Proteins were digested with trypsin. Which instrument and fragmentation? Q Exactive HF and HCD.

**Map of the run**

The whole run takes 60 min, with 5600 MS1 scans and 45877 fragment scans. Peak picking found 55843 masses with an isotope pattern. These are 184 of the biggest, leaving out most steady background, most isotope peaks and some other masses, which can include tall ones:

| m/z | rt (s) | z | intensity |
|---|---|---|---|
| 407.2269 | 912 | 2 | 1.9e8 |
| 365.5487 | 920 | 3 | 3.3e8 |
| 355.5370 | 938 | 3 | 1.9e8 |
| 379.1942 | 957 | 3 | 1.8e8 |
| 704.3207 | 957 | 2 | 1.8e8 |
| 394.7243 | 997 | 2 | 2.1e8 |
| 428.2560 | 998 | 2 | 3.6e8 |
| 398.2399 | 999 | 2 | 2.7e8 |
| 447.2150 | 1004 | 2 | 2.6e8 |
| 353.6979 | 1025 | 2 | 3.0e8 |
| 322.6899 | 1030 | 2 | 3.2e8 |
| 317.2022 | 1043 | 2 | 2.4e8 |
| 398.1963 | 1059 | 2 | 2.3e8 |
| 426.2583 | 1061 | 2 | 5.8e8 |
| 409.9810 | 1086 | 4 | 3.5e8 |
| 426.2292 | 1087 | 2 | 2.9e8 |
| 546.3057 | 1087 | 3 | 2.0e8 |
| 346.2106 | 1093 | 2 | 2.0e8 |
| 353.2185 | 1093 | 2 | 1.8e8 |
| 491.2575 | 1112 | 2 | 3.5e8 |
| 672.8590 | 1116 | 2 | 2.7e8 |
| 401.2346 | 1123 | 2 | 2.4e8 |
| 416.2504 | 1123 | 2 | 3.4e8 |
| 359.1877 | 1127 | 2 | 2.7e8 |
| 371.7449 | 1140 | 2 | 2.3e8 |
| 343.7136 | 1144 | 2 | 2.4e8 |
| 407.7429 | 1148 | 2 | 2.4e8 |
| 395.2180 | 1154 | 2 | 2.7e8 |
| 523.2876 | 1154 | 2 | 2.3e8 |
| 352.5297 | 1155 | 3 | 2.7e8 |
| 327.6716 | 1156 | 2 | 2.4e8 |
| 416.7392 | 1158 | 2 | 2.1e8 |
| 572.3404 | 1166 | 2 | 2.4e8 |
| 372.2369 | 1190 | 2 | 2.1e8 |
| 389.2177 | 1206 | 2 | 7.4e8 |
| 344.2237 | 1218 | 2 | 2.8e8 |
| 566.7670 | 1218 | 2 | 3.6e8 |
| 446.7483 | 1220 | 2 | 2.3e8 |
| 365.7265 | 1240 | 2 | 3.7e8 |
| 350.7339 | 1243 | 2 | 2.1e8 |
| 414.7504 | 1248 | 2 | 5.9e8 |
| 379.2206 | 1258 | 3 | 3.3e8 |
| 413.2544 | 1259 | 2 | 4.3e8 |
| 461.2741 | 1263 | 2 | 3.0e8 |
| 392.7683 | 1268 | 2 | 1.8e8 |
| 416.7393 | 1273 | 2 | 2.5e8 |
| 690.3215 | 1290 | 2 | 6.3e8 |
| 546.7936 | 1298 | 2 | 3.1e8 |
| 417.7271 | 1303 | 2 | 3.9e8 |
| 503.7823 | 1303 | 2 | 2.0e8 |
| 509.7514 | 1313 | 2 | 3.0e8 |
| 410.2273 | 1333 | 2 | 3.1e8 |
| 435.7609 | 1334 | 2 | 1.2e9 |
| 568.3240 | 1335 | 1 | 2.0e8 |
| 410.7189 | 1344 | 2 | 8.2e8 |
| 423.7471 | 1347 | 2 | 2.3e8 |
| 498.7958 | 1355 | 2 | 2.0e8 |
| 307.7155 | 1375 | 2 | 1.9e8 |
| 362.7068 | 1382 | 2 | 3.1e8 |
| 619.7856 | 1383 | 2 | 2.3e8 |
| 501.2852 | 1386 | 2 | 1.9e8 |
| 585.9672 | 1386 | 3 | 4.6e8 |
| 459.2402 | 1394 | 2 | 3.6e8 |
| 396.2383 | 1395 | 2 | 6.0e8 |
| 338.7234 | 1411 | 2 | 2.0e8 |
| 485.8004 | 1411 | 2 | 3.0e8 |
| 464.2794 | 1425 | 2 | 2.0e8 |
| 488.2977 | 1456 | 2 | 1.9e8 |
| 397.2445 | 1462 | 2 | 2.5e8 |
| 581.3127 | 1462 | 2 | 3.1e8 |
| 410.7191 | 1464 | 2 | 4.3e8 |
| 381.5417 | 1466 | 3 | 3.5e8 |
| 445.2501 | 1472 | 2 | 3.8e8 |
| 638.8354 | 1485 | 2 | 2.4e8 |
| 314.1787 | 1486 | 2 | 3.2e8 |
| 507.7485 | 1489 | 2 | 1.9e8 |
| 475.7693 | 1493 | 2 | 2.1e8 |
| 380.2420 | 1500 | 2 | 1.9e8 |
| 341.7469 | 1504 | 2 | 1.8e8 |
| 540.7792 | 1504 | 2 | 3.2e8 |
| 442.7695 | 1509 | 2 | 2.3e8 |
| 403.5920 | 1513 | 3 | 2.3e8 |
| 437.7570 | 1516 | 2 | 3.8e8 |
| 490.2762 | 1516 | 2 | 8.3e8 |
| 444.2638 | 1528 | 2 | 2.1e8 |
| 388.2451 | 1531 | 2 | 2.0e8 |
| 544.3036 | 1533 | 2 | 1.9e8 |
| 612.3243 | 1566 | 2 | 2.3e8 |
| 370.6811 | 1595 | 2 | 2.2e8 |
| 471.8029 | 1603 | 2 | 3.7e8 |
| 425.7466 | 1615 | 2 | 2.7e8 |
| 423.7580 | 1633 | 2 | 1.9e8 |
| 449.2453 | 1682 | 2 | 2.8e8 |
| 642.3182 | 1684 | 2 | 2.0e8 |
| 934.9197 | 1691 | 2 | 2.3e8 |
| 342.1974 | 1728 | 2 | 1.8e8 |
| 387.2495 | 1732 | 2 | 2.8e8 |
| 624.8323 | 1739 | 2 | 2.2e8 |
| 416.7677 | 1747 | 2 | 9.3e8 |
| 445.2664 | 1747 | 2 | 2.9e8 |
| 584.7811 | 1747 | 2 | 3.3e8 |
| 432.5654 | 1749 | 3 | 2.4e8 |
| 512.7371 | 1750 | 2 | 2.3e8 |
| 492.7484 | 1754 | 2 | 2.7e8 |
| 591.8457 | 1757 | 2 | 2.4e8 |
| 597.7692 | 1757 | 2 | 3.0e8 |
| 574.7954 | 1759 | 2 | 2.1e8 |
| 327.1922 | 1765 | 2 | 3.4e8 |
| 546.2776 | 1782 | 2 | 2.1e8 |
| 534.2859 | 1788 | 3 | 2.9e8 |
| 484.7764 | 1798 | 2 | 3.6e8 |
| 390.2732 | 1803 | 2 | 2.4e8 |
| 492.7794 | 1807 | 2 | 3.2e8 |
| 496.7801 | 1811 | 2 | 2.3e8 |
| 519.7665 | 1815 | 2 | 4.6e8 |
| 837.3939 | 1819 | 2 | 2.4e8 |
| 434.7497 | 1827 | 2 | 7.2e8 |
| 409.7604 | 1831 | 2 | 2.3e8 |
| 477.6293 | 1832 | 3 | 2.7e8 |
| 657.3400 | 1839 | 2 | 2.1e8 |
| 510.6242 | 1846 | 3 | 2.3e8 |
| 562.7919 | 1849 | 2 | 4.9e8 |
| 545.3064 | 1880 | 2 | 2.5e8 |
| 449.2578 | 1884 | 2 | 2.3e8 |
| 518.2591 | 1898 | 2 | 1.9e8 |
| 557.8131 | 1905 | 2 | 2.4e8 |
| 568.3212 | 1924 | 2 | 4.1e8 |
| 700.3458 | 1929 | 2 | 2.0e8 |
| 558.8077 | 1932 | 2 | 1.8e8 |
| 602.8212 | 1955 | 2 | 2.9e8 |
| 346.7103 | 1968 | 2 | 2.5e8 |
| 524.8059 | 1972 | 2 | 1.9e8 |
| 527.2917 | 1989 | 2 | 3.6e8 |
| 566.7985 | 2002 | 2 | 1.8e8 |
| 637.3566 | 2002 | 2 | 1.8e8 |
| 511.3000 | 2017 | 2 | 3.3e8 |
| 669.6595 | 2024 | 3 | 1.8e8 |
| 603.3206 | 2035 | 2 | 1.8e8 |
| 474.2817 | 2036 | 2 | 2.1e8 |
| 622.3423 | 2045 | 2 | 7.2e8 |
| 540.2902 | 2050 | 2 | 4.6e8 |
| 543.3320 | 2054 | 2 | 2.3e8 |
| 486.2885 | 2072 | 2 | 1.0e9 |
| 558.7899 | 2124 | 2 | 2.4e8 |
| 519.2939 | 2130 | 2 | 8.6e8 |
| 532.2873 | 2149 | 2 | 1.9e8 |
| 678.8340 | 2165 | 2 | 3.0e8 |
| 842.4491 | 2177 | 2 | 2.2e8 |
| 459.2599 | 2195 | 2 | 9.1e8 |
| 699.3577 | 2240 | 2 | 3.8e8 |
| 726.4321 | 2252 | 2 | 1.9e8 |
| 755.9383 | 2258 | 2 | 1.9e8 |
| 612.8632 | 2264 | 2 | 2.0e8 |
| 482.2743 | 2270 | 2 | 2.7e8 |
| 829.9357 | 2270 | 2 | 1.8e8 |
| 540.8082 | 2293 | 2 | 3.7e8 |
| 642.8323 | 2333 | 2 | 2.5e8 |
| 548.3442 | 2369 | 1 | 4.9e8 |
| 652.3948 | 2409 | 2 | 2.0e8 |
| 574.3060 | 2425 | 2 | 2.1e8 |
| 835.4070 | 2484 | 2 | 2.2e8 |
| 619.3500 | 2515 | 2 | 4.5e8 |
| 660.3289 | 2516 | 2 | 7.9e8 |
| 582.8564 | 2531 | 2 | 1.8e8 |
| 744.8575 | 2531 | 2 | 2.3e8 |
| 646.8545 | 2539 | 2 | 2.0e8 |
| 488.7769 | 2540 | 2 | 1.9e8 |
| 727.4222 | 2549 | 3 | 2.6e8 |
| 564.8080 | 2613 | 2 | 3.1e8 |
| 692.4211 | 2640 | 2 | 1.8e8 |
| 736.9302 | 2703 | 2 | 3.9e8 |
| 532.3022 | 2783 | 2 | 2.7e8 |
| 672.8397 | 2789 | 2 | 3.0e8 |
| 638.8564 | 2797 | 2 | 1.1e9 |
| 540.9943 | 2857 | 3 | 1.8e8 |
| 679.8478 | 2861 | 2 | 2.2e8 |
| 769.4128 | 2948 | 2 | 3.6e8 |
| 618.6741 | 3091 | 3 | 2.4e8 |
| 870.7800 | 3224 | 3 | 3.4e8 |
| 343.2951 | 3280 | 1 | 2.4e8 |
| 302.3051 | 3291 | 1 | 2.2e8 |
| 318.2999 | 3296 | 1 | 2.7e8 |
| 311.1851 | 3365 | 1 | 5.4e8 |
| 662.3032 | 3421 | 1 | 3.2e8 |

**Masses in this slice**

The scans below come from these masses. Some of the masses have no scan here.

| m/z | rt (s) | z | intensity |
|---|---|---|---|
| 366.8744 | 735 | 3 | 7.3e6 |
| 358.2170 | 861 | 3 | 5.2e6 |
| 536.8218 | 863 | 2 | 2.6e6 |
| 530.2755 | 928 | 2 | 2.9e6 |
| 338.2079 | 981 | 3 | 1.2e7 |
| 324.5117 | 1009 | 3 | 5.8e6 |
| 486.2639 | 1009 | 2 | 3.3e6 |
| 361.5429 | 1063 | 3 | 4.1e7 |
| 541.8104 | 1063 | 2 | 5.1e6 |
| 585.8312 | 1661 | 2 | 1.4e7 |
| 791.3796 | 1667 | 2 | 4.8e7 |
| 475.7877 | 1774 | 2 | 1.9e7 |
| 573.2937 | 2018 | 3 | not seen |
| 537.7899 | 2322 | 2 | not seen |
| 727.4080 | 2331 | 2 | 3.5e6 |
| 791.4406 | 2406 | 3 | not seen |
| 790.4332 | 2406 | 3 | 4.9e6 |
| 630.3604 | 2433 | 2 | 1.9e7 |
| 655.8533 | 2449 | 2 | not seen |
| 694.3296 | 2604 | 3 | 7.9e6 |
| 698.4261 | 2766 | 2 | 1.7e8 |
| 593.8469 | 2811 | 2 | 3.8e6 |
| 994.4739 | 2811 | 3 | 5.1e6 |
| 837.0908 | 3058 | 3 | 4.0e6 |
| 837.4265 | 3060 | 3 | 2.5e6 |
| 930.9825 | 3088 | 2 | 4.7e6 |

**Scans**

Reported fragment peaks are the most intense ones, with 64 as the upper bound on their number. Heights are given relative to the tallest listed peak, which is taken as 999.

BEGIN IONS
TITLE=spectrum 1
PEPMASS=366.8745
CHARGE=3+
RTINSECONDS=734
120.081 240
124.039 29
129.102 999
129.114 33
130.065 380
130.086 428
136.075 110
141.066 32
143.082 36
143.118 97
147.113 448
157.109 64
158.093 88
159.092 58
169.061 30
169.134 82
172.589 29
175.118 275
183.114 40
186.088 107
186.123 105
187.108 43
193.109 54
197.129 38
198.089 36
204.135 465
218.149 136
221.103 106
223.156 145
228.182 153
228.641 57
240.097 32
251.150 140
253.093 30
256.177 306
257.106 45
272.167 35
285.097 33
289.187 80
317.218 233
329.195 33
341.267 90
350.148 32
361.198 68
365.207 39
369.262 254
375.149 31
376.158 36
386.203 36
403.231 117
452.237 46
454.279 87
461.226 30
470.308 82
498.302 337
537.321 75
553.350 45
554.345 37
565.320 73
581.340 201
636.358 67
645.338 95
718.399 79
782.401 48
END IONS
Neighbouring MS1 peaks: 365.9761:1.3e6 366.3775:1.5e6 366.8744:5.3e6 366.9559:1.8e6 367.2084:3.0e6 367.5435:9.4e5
Best match: RVLEM[+15.9949]HIGK, confident
Peaks accounted for: 120.08 = b2-NH3 2+ | 129.10 = y1-H2O | 129.11 = a1 | 130.09 = y1-NH3 | 147.11 = y1 | 186.12 = y2-H2O | 187.11 = y2-NH3 | 204.14 = y2 | 223.16 = int(HI-CO) | 228.18 = a2 | 251.15 = int(HI) | 256.18 = b2 | 317.22 = y3 | 341.27 = a3 | 361.20 = precursor-NH3 3+ | 369.26 = b3 | 454.28 = y4 | 470.31 = a4 | 498.30 = b4 | 581.34 = b5-CH4SO | 645.34 = b5 | 718.40 = b6-CH4SO | 782.40 = b6

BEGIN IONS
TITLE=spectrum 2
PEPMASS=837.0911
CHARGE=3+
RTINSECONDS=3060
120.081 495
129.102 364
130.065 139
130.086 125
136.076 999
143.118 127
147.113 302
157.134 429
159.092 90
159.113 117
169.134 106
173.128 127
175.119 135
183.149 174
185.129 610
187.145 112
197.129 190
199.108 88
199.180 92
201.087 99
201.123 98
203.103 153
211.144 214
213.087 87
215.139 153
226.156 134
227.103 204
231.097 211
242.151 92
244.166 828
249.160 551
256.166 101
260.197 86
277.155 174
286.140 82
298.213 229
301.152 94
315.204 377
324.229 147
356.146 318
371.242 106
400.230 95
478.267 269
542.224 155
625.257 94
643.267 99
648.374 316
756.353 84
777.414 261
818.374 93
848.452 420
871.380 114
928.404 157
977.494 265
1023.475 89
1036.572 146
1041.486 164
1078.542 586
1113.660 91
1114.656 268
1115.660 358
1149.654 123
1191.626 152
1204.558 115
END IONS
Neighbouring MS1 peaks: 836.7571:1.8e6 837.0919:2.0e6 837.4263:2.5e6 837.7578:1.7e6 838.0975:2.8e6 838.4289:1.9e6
Best match: LYPEEWTLDGLITEAEGIYAPK at M+1, confident
Peaks accounted for: 129.10 = y1-H2O | 130.09 = y1-NH3 | 136.08 = Y immonium | 147.11 = y1 | 159.09 = W immonium | 187.15 = int(TL-CO) | 197.13 = int(TL-H2O) | 199.11 = int(PE-CO) | 201.09 = int(EA) | 203.10 = int(TE-CO) | 213.09 = int(TE-H2O) | 215.14 = int(TL) | 226.16 = y2-H2O | 227.10 = int(PE) | 231.10 = int(TE) | 244.17 = y2 | 249.16 = a2 | 277.16 = b2 | 286.14 = int(LDG) | 315.20 = y3 | 356.15 = int(PEE) | 478.27 = y4 | 542.22 = int(PEEW) | 648.37 = y6 | 756.35 = int(PEEWTL) | 777.41 = y7 | 818.37 = b6 | 848.45 = y8 | 977.49 = y9 | 1078.54 = y10 | 1191.63 = y11 | 1204.56 = b10

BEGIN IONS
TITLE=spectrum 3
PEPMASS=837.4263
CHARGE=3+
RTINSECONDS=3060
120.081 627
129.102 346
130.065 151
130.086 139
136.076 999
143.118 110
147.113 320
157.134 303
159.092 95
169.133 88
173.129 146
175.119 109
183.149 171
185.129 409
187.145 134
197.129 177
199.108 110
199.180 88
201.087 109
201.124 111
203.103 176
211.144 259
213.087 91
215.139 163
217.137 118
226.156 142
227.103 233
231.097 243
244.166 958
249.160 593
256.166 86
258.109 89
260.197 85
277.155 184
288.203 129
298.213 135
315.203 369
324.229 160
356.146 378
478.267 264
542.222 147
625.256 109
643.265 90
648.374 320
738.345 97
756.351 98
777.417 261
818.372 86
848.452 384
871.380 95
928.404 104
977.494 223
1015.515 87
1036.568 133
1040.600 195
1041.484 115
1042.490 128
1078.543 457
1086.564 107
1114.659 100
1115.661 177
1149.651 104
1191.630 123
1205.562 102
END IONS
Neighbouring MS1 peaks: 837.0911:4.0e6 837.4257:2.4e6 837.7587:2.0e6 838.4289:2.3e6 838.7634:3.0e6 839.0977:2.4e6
Best match: LYPEEWTLDGLITEAEGIYAPK at M+2, confident
Peaks accounted for: 129.10 = y1-H2O | 130.09 = y1-NH3 | 136.08 = Y immonium | 147.11 = y1 | 159.09 = W immonium | 187.15 = int(TL-CO) | 197.13 = int(TL-H2O) | 199.11 = int(PE-CO) | 201.09 = int(EA) | 203.10 = int(TE-CO) | 213.09 = int(TE-H2O) | 215.14 = int(TL) | 226.16 = y2-H2O | 227.10 = int(PE) | 231.10 = int(TE) | 244.17 = y2 | 249.16 = a2 | 258.11 = int(AEG) | 277.16 = b2 | 315.20 = y3 | 356.15 = int(PEE) | 478.27 = y4 | 542.22 = int(PEEW) | 648.37 = y6 | 777.42 = y7 | 818.37 = b6 | 848.45 = y8 | 977.49 = y9 | 1078.54 = y10 | 1191.63 = y11

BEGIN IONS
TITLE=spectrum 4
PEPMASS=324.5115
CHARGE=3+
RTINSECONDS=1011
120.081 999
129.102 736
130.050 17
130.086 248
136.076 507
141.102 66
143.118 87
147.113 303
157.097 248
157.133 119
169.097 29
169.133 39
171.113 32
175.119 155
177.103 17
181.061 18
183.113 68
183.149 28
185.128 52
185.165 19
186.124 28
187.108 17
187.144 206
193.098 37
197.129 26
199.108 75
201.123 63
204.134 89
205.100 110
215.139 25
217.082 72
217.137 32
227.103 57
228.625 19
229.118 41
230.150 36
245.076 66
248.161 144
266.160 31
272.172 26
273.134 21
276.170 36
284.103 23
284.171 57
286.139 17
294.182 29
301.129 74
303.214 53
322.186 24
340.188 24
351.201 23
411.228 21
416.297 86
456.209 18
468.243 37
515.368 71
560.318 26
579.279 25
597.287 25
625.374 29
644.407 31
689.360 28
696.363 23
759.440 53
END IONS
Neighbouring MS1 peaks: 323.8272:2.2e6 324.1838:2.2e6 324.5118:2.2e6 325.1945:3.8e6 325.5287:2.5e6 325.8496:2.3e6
Best match: FKVEGYTK, confident
Peaks accounted for: 120.08 = F immonium | 129.10 = y1-H2O | 130.09 = y1-NH3 | 136.08 = Y immonium | 147.11 = y1 | 201.12 = int(VE-CO) | 229.12 = int(VE) | 230.15 = y2-H2O | 248.16 = y2 | 276.17 = b2 | 286.14 = int(VEG) | 411.23 = y3 | 468.24 = y4 | 579.28 = y5-H2O | 597.29 = y5 | 696.36 = y6

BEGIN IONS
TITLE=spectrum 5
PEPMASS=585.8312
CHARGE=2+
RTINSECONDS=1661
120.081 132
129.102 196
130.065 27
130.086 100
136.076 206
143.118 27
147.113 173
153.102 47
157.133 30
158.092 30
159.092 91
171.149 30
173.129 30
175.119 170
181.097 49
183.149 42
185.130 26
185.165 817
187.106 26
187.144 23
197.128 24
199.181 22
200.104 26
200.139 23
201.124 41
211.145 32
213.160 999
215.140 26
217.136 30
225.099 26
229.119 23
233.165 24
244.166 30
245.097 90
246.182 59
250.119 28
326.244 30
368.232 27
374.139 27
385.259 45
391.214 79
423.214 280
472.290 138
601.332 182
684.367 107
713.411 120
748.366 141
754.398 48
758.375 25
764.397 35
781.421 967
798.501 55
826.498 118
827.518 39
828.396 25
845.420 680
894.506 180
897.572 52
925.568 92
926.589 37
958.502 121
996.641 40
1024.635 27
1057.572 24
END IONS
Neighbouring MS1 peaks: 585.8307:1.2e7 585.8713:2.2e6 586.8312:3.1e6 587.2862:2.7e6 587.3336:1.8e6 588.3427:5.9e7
Best match: IVIPM[+15.9949]ESPIR, confident
Peaks accounted for: 158.09 = y1-NH3 | 175.12 = y1 | 183.15 = int(IP-CO) | 185.17 = a2 | 211.15 = int(IP) | 213.16 = b2 | 245.10 = int(PM[+15.9949]) | 326.24 = b3 | 368.23 = y3-NH3 | 374.14 = int(PM[+15.9949]E) | 385.26 = y3 | 391.21 = y7-CH4SO 2+ | 423.21 = y7 2+ | 472.29 = y4 | 601.33 = y5 | 684.37 = y6-CH4SO | 748.37 = y6 | 781.42 = y7-CH4SO | 828.40 = y7-NH3 | 845.42 = y7 | 894.51 = y8-CH4SO | 958.50 = y8 | 1057.57 = y9

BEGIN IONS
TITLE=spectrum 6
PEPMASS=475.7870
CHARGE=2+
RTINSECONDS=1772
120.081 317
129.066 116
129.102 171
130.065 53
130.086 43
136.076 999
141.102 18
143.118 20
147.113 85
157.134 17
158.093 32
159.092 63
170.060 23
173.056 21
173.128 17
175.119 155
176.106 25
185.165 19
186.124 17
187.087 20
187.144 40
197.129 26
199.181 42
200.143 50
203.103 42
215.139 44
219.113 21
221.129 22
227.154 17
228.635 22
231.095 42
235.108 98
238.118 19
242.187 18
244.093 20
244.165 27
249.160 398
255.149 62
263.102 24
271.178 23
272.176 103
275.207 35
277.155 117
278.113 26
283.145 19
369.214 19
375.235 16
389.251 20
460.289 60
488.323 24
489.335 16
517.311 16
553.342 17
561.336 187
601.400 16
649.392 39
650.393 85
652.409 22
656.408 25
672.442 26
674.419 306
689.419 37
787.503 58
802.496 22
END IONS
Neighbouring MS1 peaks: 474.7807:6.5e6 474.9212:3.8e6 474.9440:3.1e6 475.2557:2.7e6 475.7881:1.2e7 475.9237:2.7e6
Best match: YLLTATLR, fairly confident
Peaks accounted for: 136.08 = Y immonium | 158.09 = y1-NH3 | 175.12 = y1 | 187.14 = int(LT-CO) | 197.13 = int(LT-H2O) | 215.14 = int(LT) | 249.16 = a2 | 271.18 = y2-NH3 | 277.16 = b2 | 389.25 = y3 | 460.29 = y4 | 561.34 = y5 | 656.41 = y6-H2O | 674.42 = y6 | 787.50 = y7

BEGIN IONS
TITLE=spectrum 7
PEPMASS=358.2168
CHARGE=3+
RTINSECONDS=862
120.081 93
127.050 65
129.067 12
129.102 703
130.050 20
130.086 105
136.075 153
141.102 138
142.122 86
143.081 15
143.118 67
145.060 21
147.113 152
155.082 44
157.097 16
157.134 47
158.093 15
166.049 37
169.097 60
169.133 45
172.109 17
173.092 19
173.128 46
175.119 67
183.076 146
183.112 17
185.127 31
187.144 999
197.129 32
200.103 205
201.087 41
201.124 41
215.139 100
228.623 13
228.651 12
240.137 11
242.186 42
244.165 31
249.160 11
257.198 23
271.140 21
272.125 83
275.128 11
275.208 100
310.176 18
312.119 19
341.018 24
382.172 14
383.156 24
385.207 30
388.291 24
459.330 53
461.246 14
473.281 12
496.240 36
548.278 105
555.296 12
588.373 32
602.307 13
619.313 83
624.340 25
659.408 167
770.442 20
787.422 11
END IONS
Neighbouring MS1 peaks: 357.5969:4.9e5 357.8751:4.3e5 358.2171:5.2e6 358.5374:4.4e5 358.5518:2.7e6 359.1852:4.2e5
Best match: TIAQAEALKK, confident
Peaks accounted for: 129.10 = y1-H2O | 130.09 = y1-NH3 | 147.11 = y1 | 187.14 = a2 | 197.13 = b2-H2O | 215.14 = b2 | 257.20 = y2-H2O | 271.14 = int(AQA) | 272.13 = int(AEA) | 275.21 = y2 | 385.21 = int(AEAL) | 388.29 = y3 | 459.33 = y4 | 588.37 = y5 | 659.41 = y6 | 770.44 = y7-NH3

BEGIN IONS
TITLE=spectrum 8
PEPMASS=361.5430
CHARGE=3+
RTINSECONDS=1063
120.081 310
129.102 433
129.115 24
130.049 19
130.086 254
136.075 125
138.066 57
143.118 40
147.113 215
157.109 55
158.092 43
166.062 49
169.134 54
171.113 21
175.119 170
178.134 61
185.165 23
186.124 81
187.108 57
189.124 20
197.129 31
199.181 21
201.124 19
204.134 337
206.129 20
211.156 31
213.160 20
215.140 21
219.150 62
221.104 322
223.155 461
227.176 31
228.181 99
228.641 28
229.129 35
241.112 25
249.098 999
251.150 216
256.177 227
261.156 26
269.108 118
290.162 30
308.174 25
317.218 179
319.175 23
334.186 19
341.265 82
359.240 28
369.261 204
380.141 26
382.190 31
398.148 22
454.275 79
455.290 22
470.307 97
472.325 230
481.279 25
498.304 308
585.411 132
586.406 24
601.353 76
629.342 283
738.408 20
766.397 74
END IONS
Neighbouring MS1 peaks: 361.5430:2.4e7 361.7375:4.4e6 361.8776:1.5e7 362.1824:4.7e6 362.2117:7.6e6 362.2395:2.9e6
Compared with scan 1, this peptide measures about 15.99 Da lighter. Shared peaks include that scan's b2, b3, b4, y1, y2, y3 and y4. Shifted by that mass: that scan's b5 to 629.34, b6 to 766.40.
Best match: RVLEMHIGK, confident
Peaks accounted for: 120.08 = b2-NH3 2+ | 129.10 = y1-H2O | 129.12 = a1 | 130.09 = y1-NH3 | 147.11 = y1 | 186.12 = y2-H2O | 187.11 = y2-NH3 | 204.13 = y2 | 228.18 = a2 | 256.18 = b2 | 308.17 = int(HIG) | 317.22 = y3 | 341.27 = a3 | 369.26 = b3 | 380.14 = int(EMH-H2O) | 382.19 = int(MHI) | 398.15 = int(EMH) | 454.28 = y4 | 470.31 = a4 | 481.28 = b4-NH3 | 498.30 = b4 | 601.35 = a5 | 629.34 = b5 | 738.41 = a6 | 766.40 = b6

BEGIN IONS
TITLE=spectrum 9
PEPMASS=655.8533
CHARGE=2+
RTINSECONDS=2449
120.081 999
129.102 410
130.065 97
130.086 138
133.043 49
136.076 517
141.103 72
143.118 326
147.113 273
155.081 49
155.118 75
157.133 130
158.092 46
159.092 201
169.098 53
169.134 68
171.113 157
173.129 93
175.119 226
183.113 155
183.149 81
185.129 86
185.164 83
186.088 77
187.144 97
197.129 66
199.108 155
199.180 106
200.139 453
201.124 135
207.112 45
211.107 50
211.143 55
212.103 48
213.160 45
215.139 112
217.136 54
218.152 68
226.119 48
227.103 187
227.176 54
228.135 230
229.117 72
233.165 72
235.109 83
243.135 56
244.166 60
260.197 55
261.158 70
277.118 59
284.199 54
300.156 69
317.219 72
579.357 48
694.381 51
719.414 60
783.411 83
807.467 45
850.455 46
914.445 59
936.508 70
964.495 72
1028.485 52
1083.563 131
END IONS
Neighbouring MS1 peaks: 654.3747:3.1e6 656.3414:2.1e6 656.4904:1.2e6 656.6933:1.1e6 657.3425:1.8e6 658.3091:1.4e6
Best match: NLFELDYVGIK, confident
Peaks accounted for: 120.08 = F immonium | 129.10 = y1-H2O | 130.09 = y1-NH3 | 136.08 = Y immonium | 147.11 = y1 | 200.14 = a2 | 211.11 = b2-NH3 | 228.14 = b2 | 260.20 = y2 | 317.22 = y3 | 579.36 = y5 | 694.38 = y6 | 807.47 = y7 | 936.51 = y8 | 1083.56 = y9

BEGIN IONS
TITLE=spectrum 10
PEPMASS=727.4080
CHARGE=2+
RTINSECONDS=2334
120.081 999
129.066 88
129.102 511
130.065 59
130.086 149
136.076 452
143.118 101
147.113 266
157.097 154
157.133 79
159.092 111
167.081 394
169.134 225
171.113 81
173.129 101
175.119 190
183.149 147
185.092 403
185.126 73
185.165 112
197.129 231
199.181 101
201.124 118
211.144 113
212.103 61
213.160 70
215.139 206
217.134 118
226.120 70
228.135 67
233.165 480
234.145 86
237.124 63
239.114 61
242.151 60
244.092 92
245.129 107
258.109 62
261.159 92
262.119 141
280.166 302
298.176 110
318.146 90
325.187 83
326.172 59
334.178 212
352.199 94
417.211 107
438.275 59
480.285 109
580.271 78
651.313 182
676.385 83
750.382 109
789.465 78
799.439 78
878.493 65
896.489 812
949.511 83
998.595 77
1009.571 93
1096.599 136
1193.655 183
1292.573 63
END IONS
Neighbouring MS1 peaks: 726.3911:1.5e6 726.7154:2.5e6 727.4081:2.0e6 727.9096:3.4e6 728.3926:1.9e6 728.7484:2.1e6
Best match: FIPSLPGYVYAVK, confident
Peaks accounted for: 120.08 = F immonium | 129.10 = y1-H2O | 130.09 = y1-NH3 | 136.08 = Y immonium | 147.11 = y1 | 233.17 = a2 | 261.16 = b2 | 280.17 = int(IPS-H2O) | 298.18 = int(IPS) | 318.15 = int(PGY) | 334.18 = int(VYA) | 417.21 = int(PGYV) | 480.29 = y4 | 651.31 = int(PGYVYA) | 799.44 = y7 | 896.49 = y8 | 1009.57 = y9 | 1096.60 = y10 | 1193.66 = y11

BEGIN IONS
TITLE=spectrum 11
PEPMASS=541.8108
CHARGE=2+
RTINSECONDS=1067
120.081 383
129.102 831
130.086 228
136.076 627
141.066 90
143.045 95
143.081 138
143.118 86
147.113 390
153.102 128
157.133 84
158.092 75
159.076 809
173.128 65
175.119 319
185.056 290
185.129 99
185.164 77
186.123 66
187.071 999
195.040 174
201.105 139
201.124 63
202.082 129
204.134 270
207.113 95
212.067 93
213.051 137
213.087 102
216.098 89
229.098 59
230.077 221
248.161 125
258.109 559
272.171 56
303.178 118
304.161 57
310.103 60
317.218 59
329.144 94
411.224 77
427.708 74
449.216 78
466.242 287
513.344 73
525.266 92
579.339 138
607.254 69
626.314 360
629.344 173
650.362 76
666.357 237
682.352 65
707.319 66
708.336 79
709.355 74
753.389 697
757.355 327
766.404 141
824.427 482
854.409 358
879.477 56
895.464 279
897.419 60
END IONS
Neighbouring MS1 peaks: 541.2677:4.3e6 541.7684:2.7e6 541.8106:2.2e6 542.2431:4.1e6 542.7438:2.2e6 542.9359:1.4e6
Same neutral mass as scan 8, in a different charge state and at about the same time. Recurring here: scan 8's b5, b6, y1, y2 and y3.
Best match: RVLEMHIGK, fairly confident
Peaks accounted for: 129.10 = y1-H2O | 130.09 = y1-NH3 | 147.11 = y1 | 186.12 = y2-H2O | 204.13 = y2 | 317.22 = y3 | 629.34 = b5 | 766.40 = b6
Probable second peptide in the scan: DNPMTNYTK (2+), giving 230.08 = b2 | 248.16 = y2 | 411.22 = y3 | 525.27 = y4 | 626.31 = y5 | 757.36 = y6 | 854.41 = y7

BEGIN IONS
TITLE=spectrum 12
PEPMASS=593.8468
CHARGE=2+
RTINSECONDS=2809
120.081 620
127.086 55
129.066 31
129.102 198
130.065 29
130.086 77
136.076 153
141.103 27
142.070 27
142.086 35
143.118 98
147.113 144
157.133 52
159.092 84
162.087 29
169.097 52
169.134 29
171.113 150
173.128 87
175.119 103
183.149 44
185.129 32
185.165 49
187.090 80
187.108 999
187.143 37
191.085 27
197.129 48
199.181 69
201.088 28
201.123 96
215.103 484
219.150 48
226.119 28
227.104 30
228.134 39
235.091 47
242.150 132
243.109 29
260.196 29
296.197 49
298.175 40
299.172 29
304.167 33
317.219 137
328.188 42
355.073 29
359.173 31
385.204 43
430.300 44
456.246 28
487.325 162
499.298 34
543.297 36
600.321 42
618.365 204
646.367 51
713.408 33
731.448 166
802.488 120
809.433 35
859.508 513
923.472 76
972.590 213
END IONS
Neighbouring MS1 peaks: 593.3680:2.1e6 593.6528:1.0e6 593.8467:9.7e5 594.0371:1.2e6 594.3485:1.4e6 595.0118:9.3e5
Best match: DVLGALMGLGIK, confident
Peaks accounted for: 129.07 = int(GA) | 129.10 = y1-H2O | 130.09 = y1-NH3 | 143.12 = int(LG-CO) | 147.11 = y1 | 157.13 = int(AL-CO) | 171.11 = int(LG) | 185.13 = int(AL) | 187.11 = a2 | 215.10 = b2 | 228.13 = int(GLG) | 242.15 = int(LGA) | 260.20 = y2 | 317.22 = y3 | 328.19 = b3 | 359.17 = int(MGLG) | 385.20 = b4 | 430.30 = y4 | 456.25 = b5 | 487.33 = y5 | 618.37 = y6 | 731.45 = y7 | 802.49 = y8 | 859.51 = y9 | 972.59 = y10

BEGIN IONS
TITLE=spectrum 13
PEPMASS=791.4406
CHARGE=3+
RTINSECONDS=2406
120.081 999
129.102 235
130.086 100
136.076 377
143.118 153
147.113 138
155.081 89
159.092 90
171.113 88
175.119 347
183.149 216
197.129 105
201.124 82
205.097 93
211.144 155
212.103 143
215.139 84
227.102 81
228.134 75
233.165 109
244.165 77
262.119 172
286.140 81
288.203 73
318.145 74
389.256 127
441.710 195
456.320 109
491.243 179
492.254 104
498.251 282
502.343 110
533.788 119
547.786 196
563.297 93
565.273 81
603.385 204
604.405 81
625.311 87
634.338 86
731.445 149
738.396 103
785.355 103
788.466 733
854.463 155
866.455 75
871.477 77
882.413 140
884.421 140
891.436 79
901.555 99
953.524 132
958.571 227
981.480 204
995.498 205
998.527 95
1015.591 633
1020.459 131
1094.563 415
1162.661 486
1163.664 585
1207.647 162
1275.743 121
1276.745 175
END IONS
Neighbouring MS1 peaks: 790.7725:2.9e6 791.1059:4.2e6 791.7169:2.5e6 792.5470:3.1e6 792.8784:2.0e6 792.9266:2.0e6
Best match: LPGYVAHQEVIFGGLGQTLTIR at M+3, confident
Peaks accounted for: 120.08 = F immonium | 136.08 = Y immonium | 143.12 = int(VA-CO) | 155.08 = int(PG) | 171.11 = int(VA) | 175.12 = y1 | 183.15 = a2 | 197.13 = int(TL-H2O) | 205.10 = int(FG) | 211.14 = b2 | 215.14 = int(TL) | 228.13 = int(GGL) | 262.12 = int(FGG) | 288.20 = y2 | 318.15 = int(PGY) | 389.26 = y3 | 498.25 = b9 2+ | 547.79 = b10 2+ | 603.39 = y5 | 625.31 = int(PGYVAH) | 731.45 = y6 | 738.40 = b7 | 788.47 = y7 | 866.46 = b8 | 901.56 = y8 | 958.57 = y9 | 995.50 = b9 | 1015.59 = y10 | 1094.56 = b10 | 1162.66 = y11 | 1163.66 = y11 iso1 | 1207.65 = b11 | 1275.74 = y12 | 1276.75 = y12 iso1

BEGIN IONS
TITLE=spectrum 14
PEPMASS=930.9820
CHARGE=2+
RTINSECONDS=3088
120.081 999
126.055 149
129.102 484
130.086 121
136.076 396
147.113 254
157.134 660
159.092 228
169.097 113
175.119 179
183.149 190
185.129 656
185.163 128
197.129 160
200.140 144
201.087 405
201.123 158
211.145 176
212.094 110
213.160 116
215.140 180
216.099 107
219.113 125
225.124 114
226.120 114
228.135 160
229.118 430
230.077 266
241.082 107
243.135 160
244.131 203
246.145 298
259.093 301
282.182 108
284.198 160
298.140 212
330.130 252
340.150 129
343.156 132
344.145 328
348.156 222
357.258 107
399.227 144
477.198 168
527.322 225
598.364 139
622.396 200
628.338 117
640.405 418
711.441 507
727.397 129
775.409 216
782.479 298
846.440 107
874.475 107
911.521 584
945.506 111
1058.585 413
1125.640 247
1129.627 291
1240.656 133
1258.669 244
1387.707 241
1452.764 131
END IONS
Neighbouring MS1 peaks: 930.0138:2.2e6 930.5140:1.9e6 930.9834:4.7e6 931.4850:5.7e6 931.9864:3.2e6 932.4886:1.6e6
Best match: ALVDKLAAEFAEELDNL, leaning; else AIVDKLAAEFAEELDNL, doubtful
Peaks accounted for under the best match: 120.08 = F immonium | 157.13 = a2 | 185.13 = b2 | 201.09 = int(AE) | 213.16 = int(LV) | 215.14 = int(EL-CO) | 219.11 = int(FA) | 225.12 = int(EL-H2O) | 228.14 = y2-H2O | 229.12 = y2-NH3 | 230.08 = int(DN) | 241.08 = int(EE-H2O) | 243.14 = int(EL) | 244.13 = int(DK) | 246.15 = y2 | 259.09 = int(EE) | 284.20 = b3 | 330.13 = int(AEE) | 344.15 = y3-NH3 | 348.16 = int(AEF) | 399.23 = b4 | 477.20 = int(EFAE) | 527.32 = b5 | 622.40 = b6-H2O | 640.41 = b6 | 711.44 = b7 | 782.48 = b8 | 911.52 = b9 | 1058.59 = b10 | 1129.63 = b11 | 1240.66 = b12-H2O | 1258.67 = b12 | 1387.71 = b13

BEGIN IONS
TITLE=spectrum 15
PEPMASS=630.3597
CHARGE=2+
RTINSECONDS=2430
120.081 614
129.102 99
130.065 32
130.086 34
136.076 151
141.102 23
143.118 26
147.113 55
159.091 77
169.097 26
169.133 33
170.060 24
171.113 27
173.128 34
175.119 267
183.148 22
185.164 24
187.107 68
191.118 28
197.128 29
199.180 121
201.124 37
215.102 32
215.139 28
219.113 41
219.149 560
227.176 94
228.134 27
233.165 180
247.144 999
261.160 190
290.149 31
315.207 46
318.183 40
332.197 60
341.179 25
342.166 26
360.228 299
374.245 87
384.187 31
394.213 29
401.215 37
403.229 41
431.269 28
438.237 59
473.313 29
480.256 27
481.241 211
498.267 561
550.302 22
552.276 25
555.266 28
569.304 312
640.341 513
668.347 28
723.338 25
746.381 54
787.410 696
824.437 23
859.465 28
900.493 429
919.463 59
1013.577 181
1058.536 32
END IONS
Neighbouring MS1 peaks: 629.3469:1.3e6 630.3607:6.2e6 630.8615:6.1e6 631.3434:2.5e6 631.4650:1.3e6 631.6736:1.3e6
Best match: VFILFAAPPER, confident
Peaks accounted for: 120.08 = F immonium | 141.10 = int(AP-CO) | 169.10 = int(AP) | 175.12 = y1 | 191.12 = int(FA-CO) | 199.18 = int(IL-CO) | 219.11 = int(FA) | 219.15 = a2 | 227.18 = int(IL) | 233.17 = int(FI-CO) | 247.14 = b2 | 261.16 = int(FI) | 290.15 = int(FAA) | 332.20 = int(LFA) | 360.23 = b3 | 374.25 = int(FIL) | 384.19 = y3-NH3 | 401.22 = y3 | 473.31 = b4 | 480.26 = y4-H2O | 481.24 = y4-NH3 | 498.27 = y4 | 552.28 = y5-NH3 | 569.30 = y5 | 640.34 = y6 | 787.41 = y7 | 900.49 = y8 | 1013.58 = y9

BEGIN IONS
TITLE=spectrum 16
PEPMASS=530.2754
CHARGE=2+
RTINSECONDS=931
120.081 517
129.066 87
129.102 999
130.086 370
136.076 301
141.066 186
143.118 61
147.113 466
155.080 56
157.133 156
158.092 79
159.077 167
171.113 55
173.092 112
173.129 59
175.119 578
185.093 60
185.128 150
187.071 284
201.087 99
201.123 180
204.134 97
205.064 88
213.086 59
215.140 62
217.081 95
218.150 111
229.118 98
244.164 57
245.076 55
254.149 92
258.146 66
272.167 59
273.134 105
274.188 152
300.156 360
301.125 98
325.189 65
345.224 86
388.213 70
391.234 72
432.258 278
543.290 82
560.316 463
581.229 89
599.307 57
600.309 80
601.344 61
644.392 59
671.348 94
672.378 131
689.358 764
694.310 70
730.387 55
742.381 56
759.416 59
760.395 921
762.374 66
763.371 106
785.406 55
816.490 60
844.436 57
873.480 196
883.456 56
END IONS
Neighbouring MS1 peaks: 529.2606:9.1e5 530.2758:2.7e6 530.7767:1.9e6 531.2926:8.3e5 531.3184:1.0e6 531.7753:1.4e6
Best match: ADLAEQSAVR, confident
Peaks accounted for: 143.12 = int(AV-CO) | 157.13 = int(LA-CO) | 158.09 = y1-NH3 | 159.08 = a2 | 171.11 = int(AV) | 173.09 = int(AE-CO) | 175.12 = y1 | 185.13 = int(LA) | 187.07 = b2 | 201.09 = int(AE) | 201.12 = int(DL-CO) | 229.12 = int(DL) | 258.15 = int(SAV) | 274.19 = y2 | 300.16 = b3 | 345.22 = y3 | 432.26 = y4 | 543.29 = y5-NH3 | 560.32 = y5 | 671.35 = y6-H2O | 689.36 = y6 | 742.38 = y7-H2O | 760.40 = y7 | 873.48 = y8

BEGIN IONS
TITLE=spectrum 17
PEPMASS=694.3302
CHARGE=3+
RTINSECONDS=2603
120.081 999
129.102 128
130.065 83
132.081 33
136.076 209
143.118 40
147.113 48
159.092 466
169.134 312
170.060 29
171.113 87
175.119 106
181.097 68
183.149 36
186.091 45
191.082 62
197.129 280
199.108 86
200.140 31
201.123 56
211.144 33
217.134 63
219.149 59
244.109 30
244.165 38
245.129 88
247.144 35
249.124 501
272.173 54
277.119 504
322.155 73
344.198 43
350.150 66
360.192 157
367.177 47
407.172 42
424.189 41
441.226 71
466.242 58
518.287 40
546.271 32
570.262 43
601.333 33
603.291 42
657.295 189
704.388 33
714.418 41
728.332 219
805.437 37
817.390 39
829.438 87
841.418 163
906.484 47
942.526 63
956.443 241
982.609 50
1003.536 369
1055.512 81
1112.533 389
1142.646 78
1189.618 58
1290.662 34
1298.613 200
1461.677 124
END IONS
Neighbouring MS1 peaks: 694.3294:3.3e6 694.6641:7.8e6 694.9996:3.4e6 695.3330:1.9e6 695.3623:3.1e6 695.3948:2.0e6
Best match: FEFPVYWGVDLASEHER, confident
Peaks accounted for: 120.08 = F immonium | 136.08 = Y immonium | 159.09 = W immonium | 169.13 = int(PV-CO) | 175.12 = y1 | 197.13 = int(PV) | 217.13 = int(FP-CO) | 244.11 = int(WG) | 245.13 = int(FP) | 249.12 = a2 | 277.12 = b2 | 322.16 = int(YW-CO) | 344.20 = int(FPV) | 350.15 = int(YW) | 360.19 = int(PVY) | 407.17 = int(YWG) | 424.19 = b3 | 441.23 = y3 | 546.27 = int(PVYW) | 570.26 = y4 | 603.29 = int(PVYWG) | 657.30 = y5 | 728.33 = y6 | 841.42 = y7 | 956.44 = y8 | 1055.51 = y9 | 1112.53 = y10 | 1298.61 = y11 | 1461.68 = y12

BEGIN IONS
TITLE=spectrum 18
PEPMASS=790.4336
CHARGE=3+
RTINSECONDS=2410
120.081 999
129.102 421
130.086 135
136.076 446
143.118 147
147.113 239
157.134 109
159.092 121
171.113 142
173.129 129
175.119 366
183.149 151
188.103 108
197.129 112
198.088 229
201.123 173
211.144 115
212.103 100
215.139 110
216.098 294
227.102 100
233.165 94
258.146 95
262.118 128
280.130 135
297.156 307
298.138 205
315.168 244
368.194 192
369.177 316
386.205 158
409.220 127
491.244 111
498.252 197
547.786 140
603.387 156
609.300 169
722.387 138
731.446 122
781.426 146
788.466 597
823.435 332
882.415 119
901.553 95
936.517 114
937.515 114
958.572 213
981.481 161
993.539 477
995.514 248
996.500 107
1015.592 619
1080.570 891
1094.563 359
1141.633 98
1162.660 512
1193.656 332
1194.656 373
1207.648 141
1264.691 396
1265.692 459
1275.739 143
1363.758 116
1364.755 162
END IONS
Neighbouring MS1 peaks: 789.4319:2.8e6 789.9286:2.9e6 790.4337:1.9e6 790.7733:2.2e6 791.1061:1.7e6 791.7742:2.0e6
Best match: LPGYVAHQEVIFGGLGQTLTIR, confident
Peaks accounted for: 120.08 = F immonium | 136.08 = Y immonium | 175.12 = y1 | 183.15 = a2 | 211.14 = b2 | 262.12 = int(FGG) | 498.25 = b9 2+ | 547.79 = b10 2+ | 603.39 = y5 | 731.45 = y6 | 788.47 = y7 | 901.55 = y8 | 958.57 = y9 | 1015.59 = y10 | 1094.56 = b10 | 1162.66 = y11 | 1207.65 = b11 | 1275.74 = y12

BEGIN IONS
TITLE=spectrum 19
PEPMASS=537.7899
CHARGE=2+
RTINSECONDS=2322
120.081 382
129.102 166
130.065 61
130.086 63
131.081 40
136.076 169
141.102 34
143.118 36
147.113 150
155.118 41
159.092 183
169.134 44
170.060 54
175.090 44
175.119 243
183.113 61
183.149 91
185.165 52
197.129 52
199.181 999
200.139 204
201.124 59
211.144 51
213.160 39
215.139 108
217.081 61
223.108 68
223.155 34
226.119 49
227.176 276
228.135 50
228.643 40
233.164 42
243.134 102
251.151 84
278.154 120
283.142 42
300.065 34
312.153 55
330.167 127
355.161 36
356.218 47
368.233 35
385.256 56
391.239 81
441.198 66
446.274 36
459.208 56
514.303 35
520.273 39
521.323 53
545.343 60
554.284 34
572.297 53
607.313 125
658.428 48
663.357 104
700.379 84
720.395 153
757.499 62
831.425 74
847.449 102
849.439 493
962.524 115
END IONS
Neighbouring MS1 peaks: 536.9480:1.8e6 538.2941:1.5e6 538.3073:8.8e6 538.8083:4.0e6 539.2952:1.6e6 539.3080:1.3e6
Best match: NLFWEPLR, leaning
Peaks accounted for: 120.08 = F immonium | 159.09 = W immonium | 175.12 = y1 | 200.14 = a2 | 228.14 = b2 | 368.23 = y3-NH3 | 385.26 = y3 | 514.30 = y4 | 700.38 = y5 | 847.45 = y6
Probable second peptide in the scan: LLELSELMK (2+), giving 147.11 = y1 | 227.18 = b2 | 278.15 = y2 | 356.22 = b3 | 391.24 = y3 | 607.31 = y5 | 720.40 = y6 | 849.44 = y7 | 962.52 = y8

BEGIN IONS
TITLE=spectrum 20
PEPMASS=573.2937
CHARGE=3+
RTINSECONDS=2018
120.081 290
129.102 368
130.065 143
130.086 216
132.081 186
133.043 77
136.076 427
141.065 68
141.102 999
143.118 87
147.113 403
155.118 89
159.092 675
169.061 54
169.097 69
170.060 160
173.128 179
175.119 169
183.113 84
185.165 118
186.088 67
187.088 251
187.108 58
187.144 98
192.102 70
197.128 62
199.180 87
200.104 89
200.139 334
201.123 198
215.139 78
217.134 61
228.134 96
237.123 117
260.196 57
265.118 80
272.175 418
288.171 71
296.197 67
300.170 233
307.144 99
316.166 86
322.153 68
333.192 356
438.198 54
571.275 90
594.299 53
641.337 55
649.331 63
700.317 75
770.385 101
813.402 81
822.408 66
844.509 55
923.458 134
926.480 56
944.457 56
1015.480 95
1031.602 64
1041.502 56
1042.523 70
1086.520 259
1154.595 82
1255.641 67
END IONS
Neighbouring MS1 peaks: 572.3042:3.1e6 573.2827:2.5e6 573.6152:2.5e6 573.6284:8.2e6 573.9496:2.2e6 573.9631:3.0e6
Best match: LWYTLDRPPQDWK, confident
Peaks accounted for: 129.10 = y1-H2O | 130.09 = y1-NH3 | 136.08 = Y immonium | 147.11 = y1 | 159.09 = W immonium | 272.18 = a2 | 300.17 = b2 | 316.17 = y2-NH3 | 333.19 = y2 | 438.20 = int(PPQD) | 770.39 = y6 | 926.48 = y7 | 1041.50 = y8 | 1154.60 = y9 | 1255.64 = y10

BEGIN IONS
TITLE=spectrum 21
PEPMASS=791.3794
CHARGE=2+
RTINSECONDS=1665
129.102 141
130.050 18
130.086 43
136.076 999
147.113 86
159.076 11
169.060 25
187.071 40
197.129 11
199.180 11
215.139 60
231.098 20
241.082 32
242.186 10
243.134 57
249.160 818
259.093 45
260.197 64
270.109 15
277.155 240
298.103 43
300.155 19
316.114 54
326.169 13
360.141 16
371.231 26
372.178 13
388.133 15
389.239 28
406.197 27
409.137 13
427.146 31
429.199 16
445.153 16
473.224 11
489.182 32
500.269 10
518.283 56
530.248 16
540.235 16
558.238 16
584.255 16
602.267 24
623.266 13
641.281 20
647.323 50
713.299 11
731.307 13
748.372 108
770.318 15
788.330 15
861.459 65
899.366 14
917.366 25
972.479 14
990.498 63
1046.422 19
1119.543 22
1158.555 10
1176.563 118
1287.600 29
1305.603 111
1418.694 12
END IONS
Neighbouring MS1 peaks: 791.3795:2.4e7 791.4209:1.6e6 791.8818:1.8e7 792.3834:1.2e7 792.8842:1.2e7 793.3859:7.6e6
Best match: YLEGEELTEEEIK, confident
Peaks accounted for: 129.10 = y1-H2O | 130.09 = y1-NH3 | 136.08 = Y immonium | 147.11 = y1 | 159.08 = int(EG-CO) | 169.06 = int(EG-H2O) | 187.07 = int(EG) | 197.13 = int(LT-H2O) | 215.14 = int(LT) | 231.10 = int(TE) | 241.08 = int(EE-H2O) | 242.19 = y2-H2O | 243.13 = int(LE) | 249.16 = a2 | 259.09 = int(EE) | 260.20 = y2 | 277.16 = b2 | 298.10 = int(EGE-H2O) | 300.16 = int(LEG) | 316.11 = int(EGE) | 360.14 = int(TEE) | 371.23 = y3-H2O | 372.18 = int(EEL) | 388.13 = int(EEE) | 389.24 = y3 | 406.20 = b3 | 429.20 = int(LEGE) | 445.15 = int(EGEE) | 473.22 = int(EELT) | 489.18 = int(TEEE) | 500.27 = y4-H2O | 518.28 = y4 | 647.32 = y5 | 748.37 = y6 | 861.46 = y7 | 972.48 = y8-H2O | 990.50 = y8 | 1119.54 = y9 | 1158.56 = y10-H2O | 1176.56 = y10 | 1287.60 = y11-H2O | 1305.60 = y11 | 1418.69 = y12

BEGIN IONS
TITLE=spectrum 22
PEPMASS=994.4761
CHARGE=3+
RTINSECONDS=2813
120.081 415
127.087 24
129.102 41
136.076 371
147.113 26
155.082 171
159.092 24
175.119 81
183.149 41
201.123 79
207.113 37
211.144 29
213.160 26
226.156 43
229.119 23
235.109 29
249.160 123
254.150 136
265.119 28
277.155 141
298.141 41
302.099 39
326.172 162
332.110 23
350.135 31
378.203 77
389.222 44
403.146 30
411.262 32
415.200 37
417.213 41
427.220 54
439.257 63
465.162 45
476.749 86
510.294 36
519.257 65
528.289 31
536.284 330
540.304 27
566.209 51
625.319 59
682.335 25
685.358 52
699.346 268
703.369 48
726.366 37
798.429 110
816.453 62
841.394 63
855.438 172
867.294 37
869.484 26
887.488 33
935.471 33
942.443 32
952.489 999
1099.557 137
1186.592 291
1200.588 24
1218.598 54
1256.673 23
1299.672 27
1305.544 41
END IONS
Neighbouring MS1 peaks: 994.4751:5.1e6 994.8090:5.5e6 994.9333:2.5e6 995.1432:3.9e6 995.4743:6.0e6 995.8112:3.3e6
Best match: LYTPLDIADTDYADDISFPGVYPYTR, confident
Peaks accounted for: 120.08 = F immonium | 127.09 = int(PG-CO) | 136.08 = Y immonium | 155.08 = int(PG) | 175.12 = y1 | 183.15 = int(PL-CO) | 201.12 = int(IS) | 207.11 = int(YA-CO) | 211.14 = int(PL) | 229.12 = int(LD) | 235.11 = int(YA) | 249.16 = a2 | 254.15 = int(PGV) | 265.12 = int(YT) | 277.16 = b2 | 302.10 = int(ADD) | 326.17 = int(PLD) | 332.11 = int(DTD) | 350.14 = int(DYA) | 378.20 = b3 | 403.15 = int(ADTD) | 417.21 = int(PGVY) | 427.22 = int(TPLD) | 439.26 = int(PLDI) | 465.16 = int(DYAD) | 476.75 = y8 2+ | 510.29 = int(PLDIA) | 519.26 = y4-NH3 | 536.28 = y4 | 625.32 = int(PLDIAD) | 685.36 = b6-H2O | 699.35 = y5 | 703.37 = b6 | 816.45 = b7 | 855.44 = y7 | 869.48 = b8-H2O | 887.49 = b8 | 935.47 = y8-NH3 | 952.49 = y8 | 1099.56 = y9 | 1186.59 = y10 | 1200.59 = b11-H2O | 1218.60 = b11 | 1299.67 = y11

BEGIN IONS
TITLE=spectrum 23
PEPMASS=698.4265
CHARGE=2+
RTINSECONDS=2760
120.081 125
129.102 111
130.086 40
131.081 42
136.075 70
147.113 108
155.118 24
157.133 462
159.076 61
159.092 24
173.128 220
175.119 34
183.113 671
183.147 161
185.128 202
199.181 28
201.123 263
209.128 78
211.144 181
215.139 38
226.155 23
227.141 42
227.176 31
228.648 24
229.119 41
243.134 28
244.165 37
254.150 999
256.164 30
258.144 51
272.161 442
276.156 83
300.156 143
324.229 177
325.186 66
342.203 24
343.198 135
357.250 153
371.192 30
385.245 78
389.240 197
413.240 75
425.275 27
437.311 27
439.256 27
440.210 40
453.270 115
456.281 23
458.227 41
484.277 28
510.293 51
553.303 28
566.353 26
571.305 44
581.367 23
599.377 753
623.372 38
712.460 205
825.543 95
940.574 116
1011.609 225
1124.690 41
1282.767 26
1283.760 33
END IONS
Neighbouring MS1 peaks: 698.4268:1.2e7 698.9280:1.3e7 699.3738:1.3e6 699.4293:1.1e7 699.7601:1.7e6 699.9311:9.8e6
Best match: ISAIADILPILEK, confident
Peaks accounted for: 129.10 = y1-H2O | 130.09 = y1-NH3 | 131.08 = int(SA-CO) | 147.11 = y1 | 157.13 = int(AI-CO) | 159.08 = int(SA) | 173.13 = a2 | 183.11 = b2-H2O | 183.15 = int(LP-CO) | 185.13 = int(AI) | 199.18 = int(IL-CO) | 201.12 = b2 | 211.14 = int(LP) | 215.14 = int(LE-CO) | 227.18 = int(IL) | 229.12 = int(DI) | 243.13 = int(LE) | 244.17 = a3 | 254.15 = b3-H2O | 256.16 = int(AIA) | 258.14 = y2-H2O | 272.16 = b3 | 276.16 = y2 | 300.16 = int(IAD) | 324.23 = int(ILP) | 342.20 = int(DIL) | 343.20 = int(SAIA) | 357.25 = a4 | 371.19 = int(AIAD) | 385.25 = b4 | 389.24 = y3 | 413.24 = int(IADI) | 437.31 = int(ILPI) | 439.26 = int(DILP) | 453.27 = int(PILE) | 456.28 = b5 | 553.30 = b6-H2O | 571.31 = b6 | 581.37 = y5-H2O | 599.38 = y5 | 712.46 = y6 | 825.54 = y7 | 940.57 = y8 | 1011.61 = y9 | 1124.69 = y10 | 1282.77 = y12 | 1283.76 = y12 iso1

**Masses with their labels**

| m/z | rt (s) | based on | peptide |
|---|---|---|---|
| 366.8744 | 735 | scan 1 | RVLEM[+15.9949]HIGK |
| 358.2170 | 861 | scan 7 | TIAQAEALKK |
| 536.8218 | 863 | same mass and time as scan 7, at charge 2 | TIAQAEALKK |
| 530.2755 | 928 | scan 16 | ADLAEQSAVR |
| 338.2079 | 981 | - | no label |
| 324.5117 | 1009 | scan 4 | FKVEGYTK |
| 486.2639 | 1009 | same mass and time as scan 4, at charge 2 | FKVEGYTK |
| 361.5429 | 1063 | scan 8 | RVLEMHIGK |
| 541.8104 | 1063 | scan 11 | RVLEMHIGK |
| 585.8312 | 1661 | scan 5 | IVIPM[+15.9949]ESPIR |
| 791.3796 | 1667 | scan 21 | YLEGEELTEEEIK |
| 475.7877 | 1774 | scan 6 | YLLTATLR |
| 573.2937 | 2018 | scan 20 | LWYTLDRPPQDWK |
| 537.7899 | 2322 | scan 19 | NLFWEPLR (uncertain) |
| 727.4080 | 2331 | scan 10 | FIPSLPGYVYAVK |
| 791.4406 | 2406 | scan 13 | LPGYVAHQEVIFGGLGQTLTIR at M+3 |
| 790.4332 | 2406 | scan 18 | LPGYVAHQEVIFGGLGQTLTIR |
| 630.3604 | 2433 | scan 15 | VFILFAAPPER |
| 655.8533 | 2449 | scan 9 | NLFELDYVGIK |
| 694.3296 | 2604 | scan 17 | FEFPVYWGVDLASEHER |
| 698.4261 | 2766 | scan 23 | ISAIADILPILEK |
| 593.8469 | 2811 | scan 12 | DVLGALMGLGIK |
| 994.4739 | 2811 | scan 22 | LYTPLDIADTDYADDISFPGVYPYTR |
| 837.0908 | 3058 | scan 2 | LYPEEWTLDGLITEAEGIYAPK at M+1 |
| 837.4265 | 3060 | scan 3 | LYPEEWTLDGLITEAEGIYAPK at M+2 |
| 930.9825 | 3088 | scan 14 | ALVDKLAAEFAEELDNL (I or L uncertain) |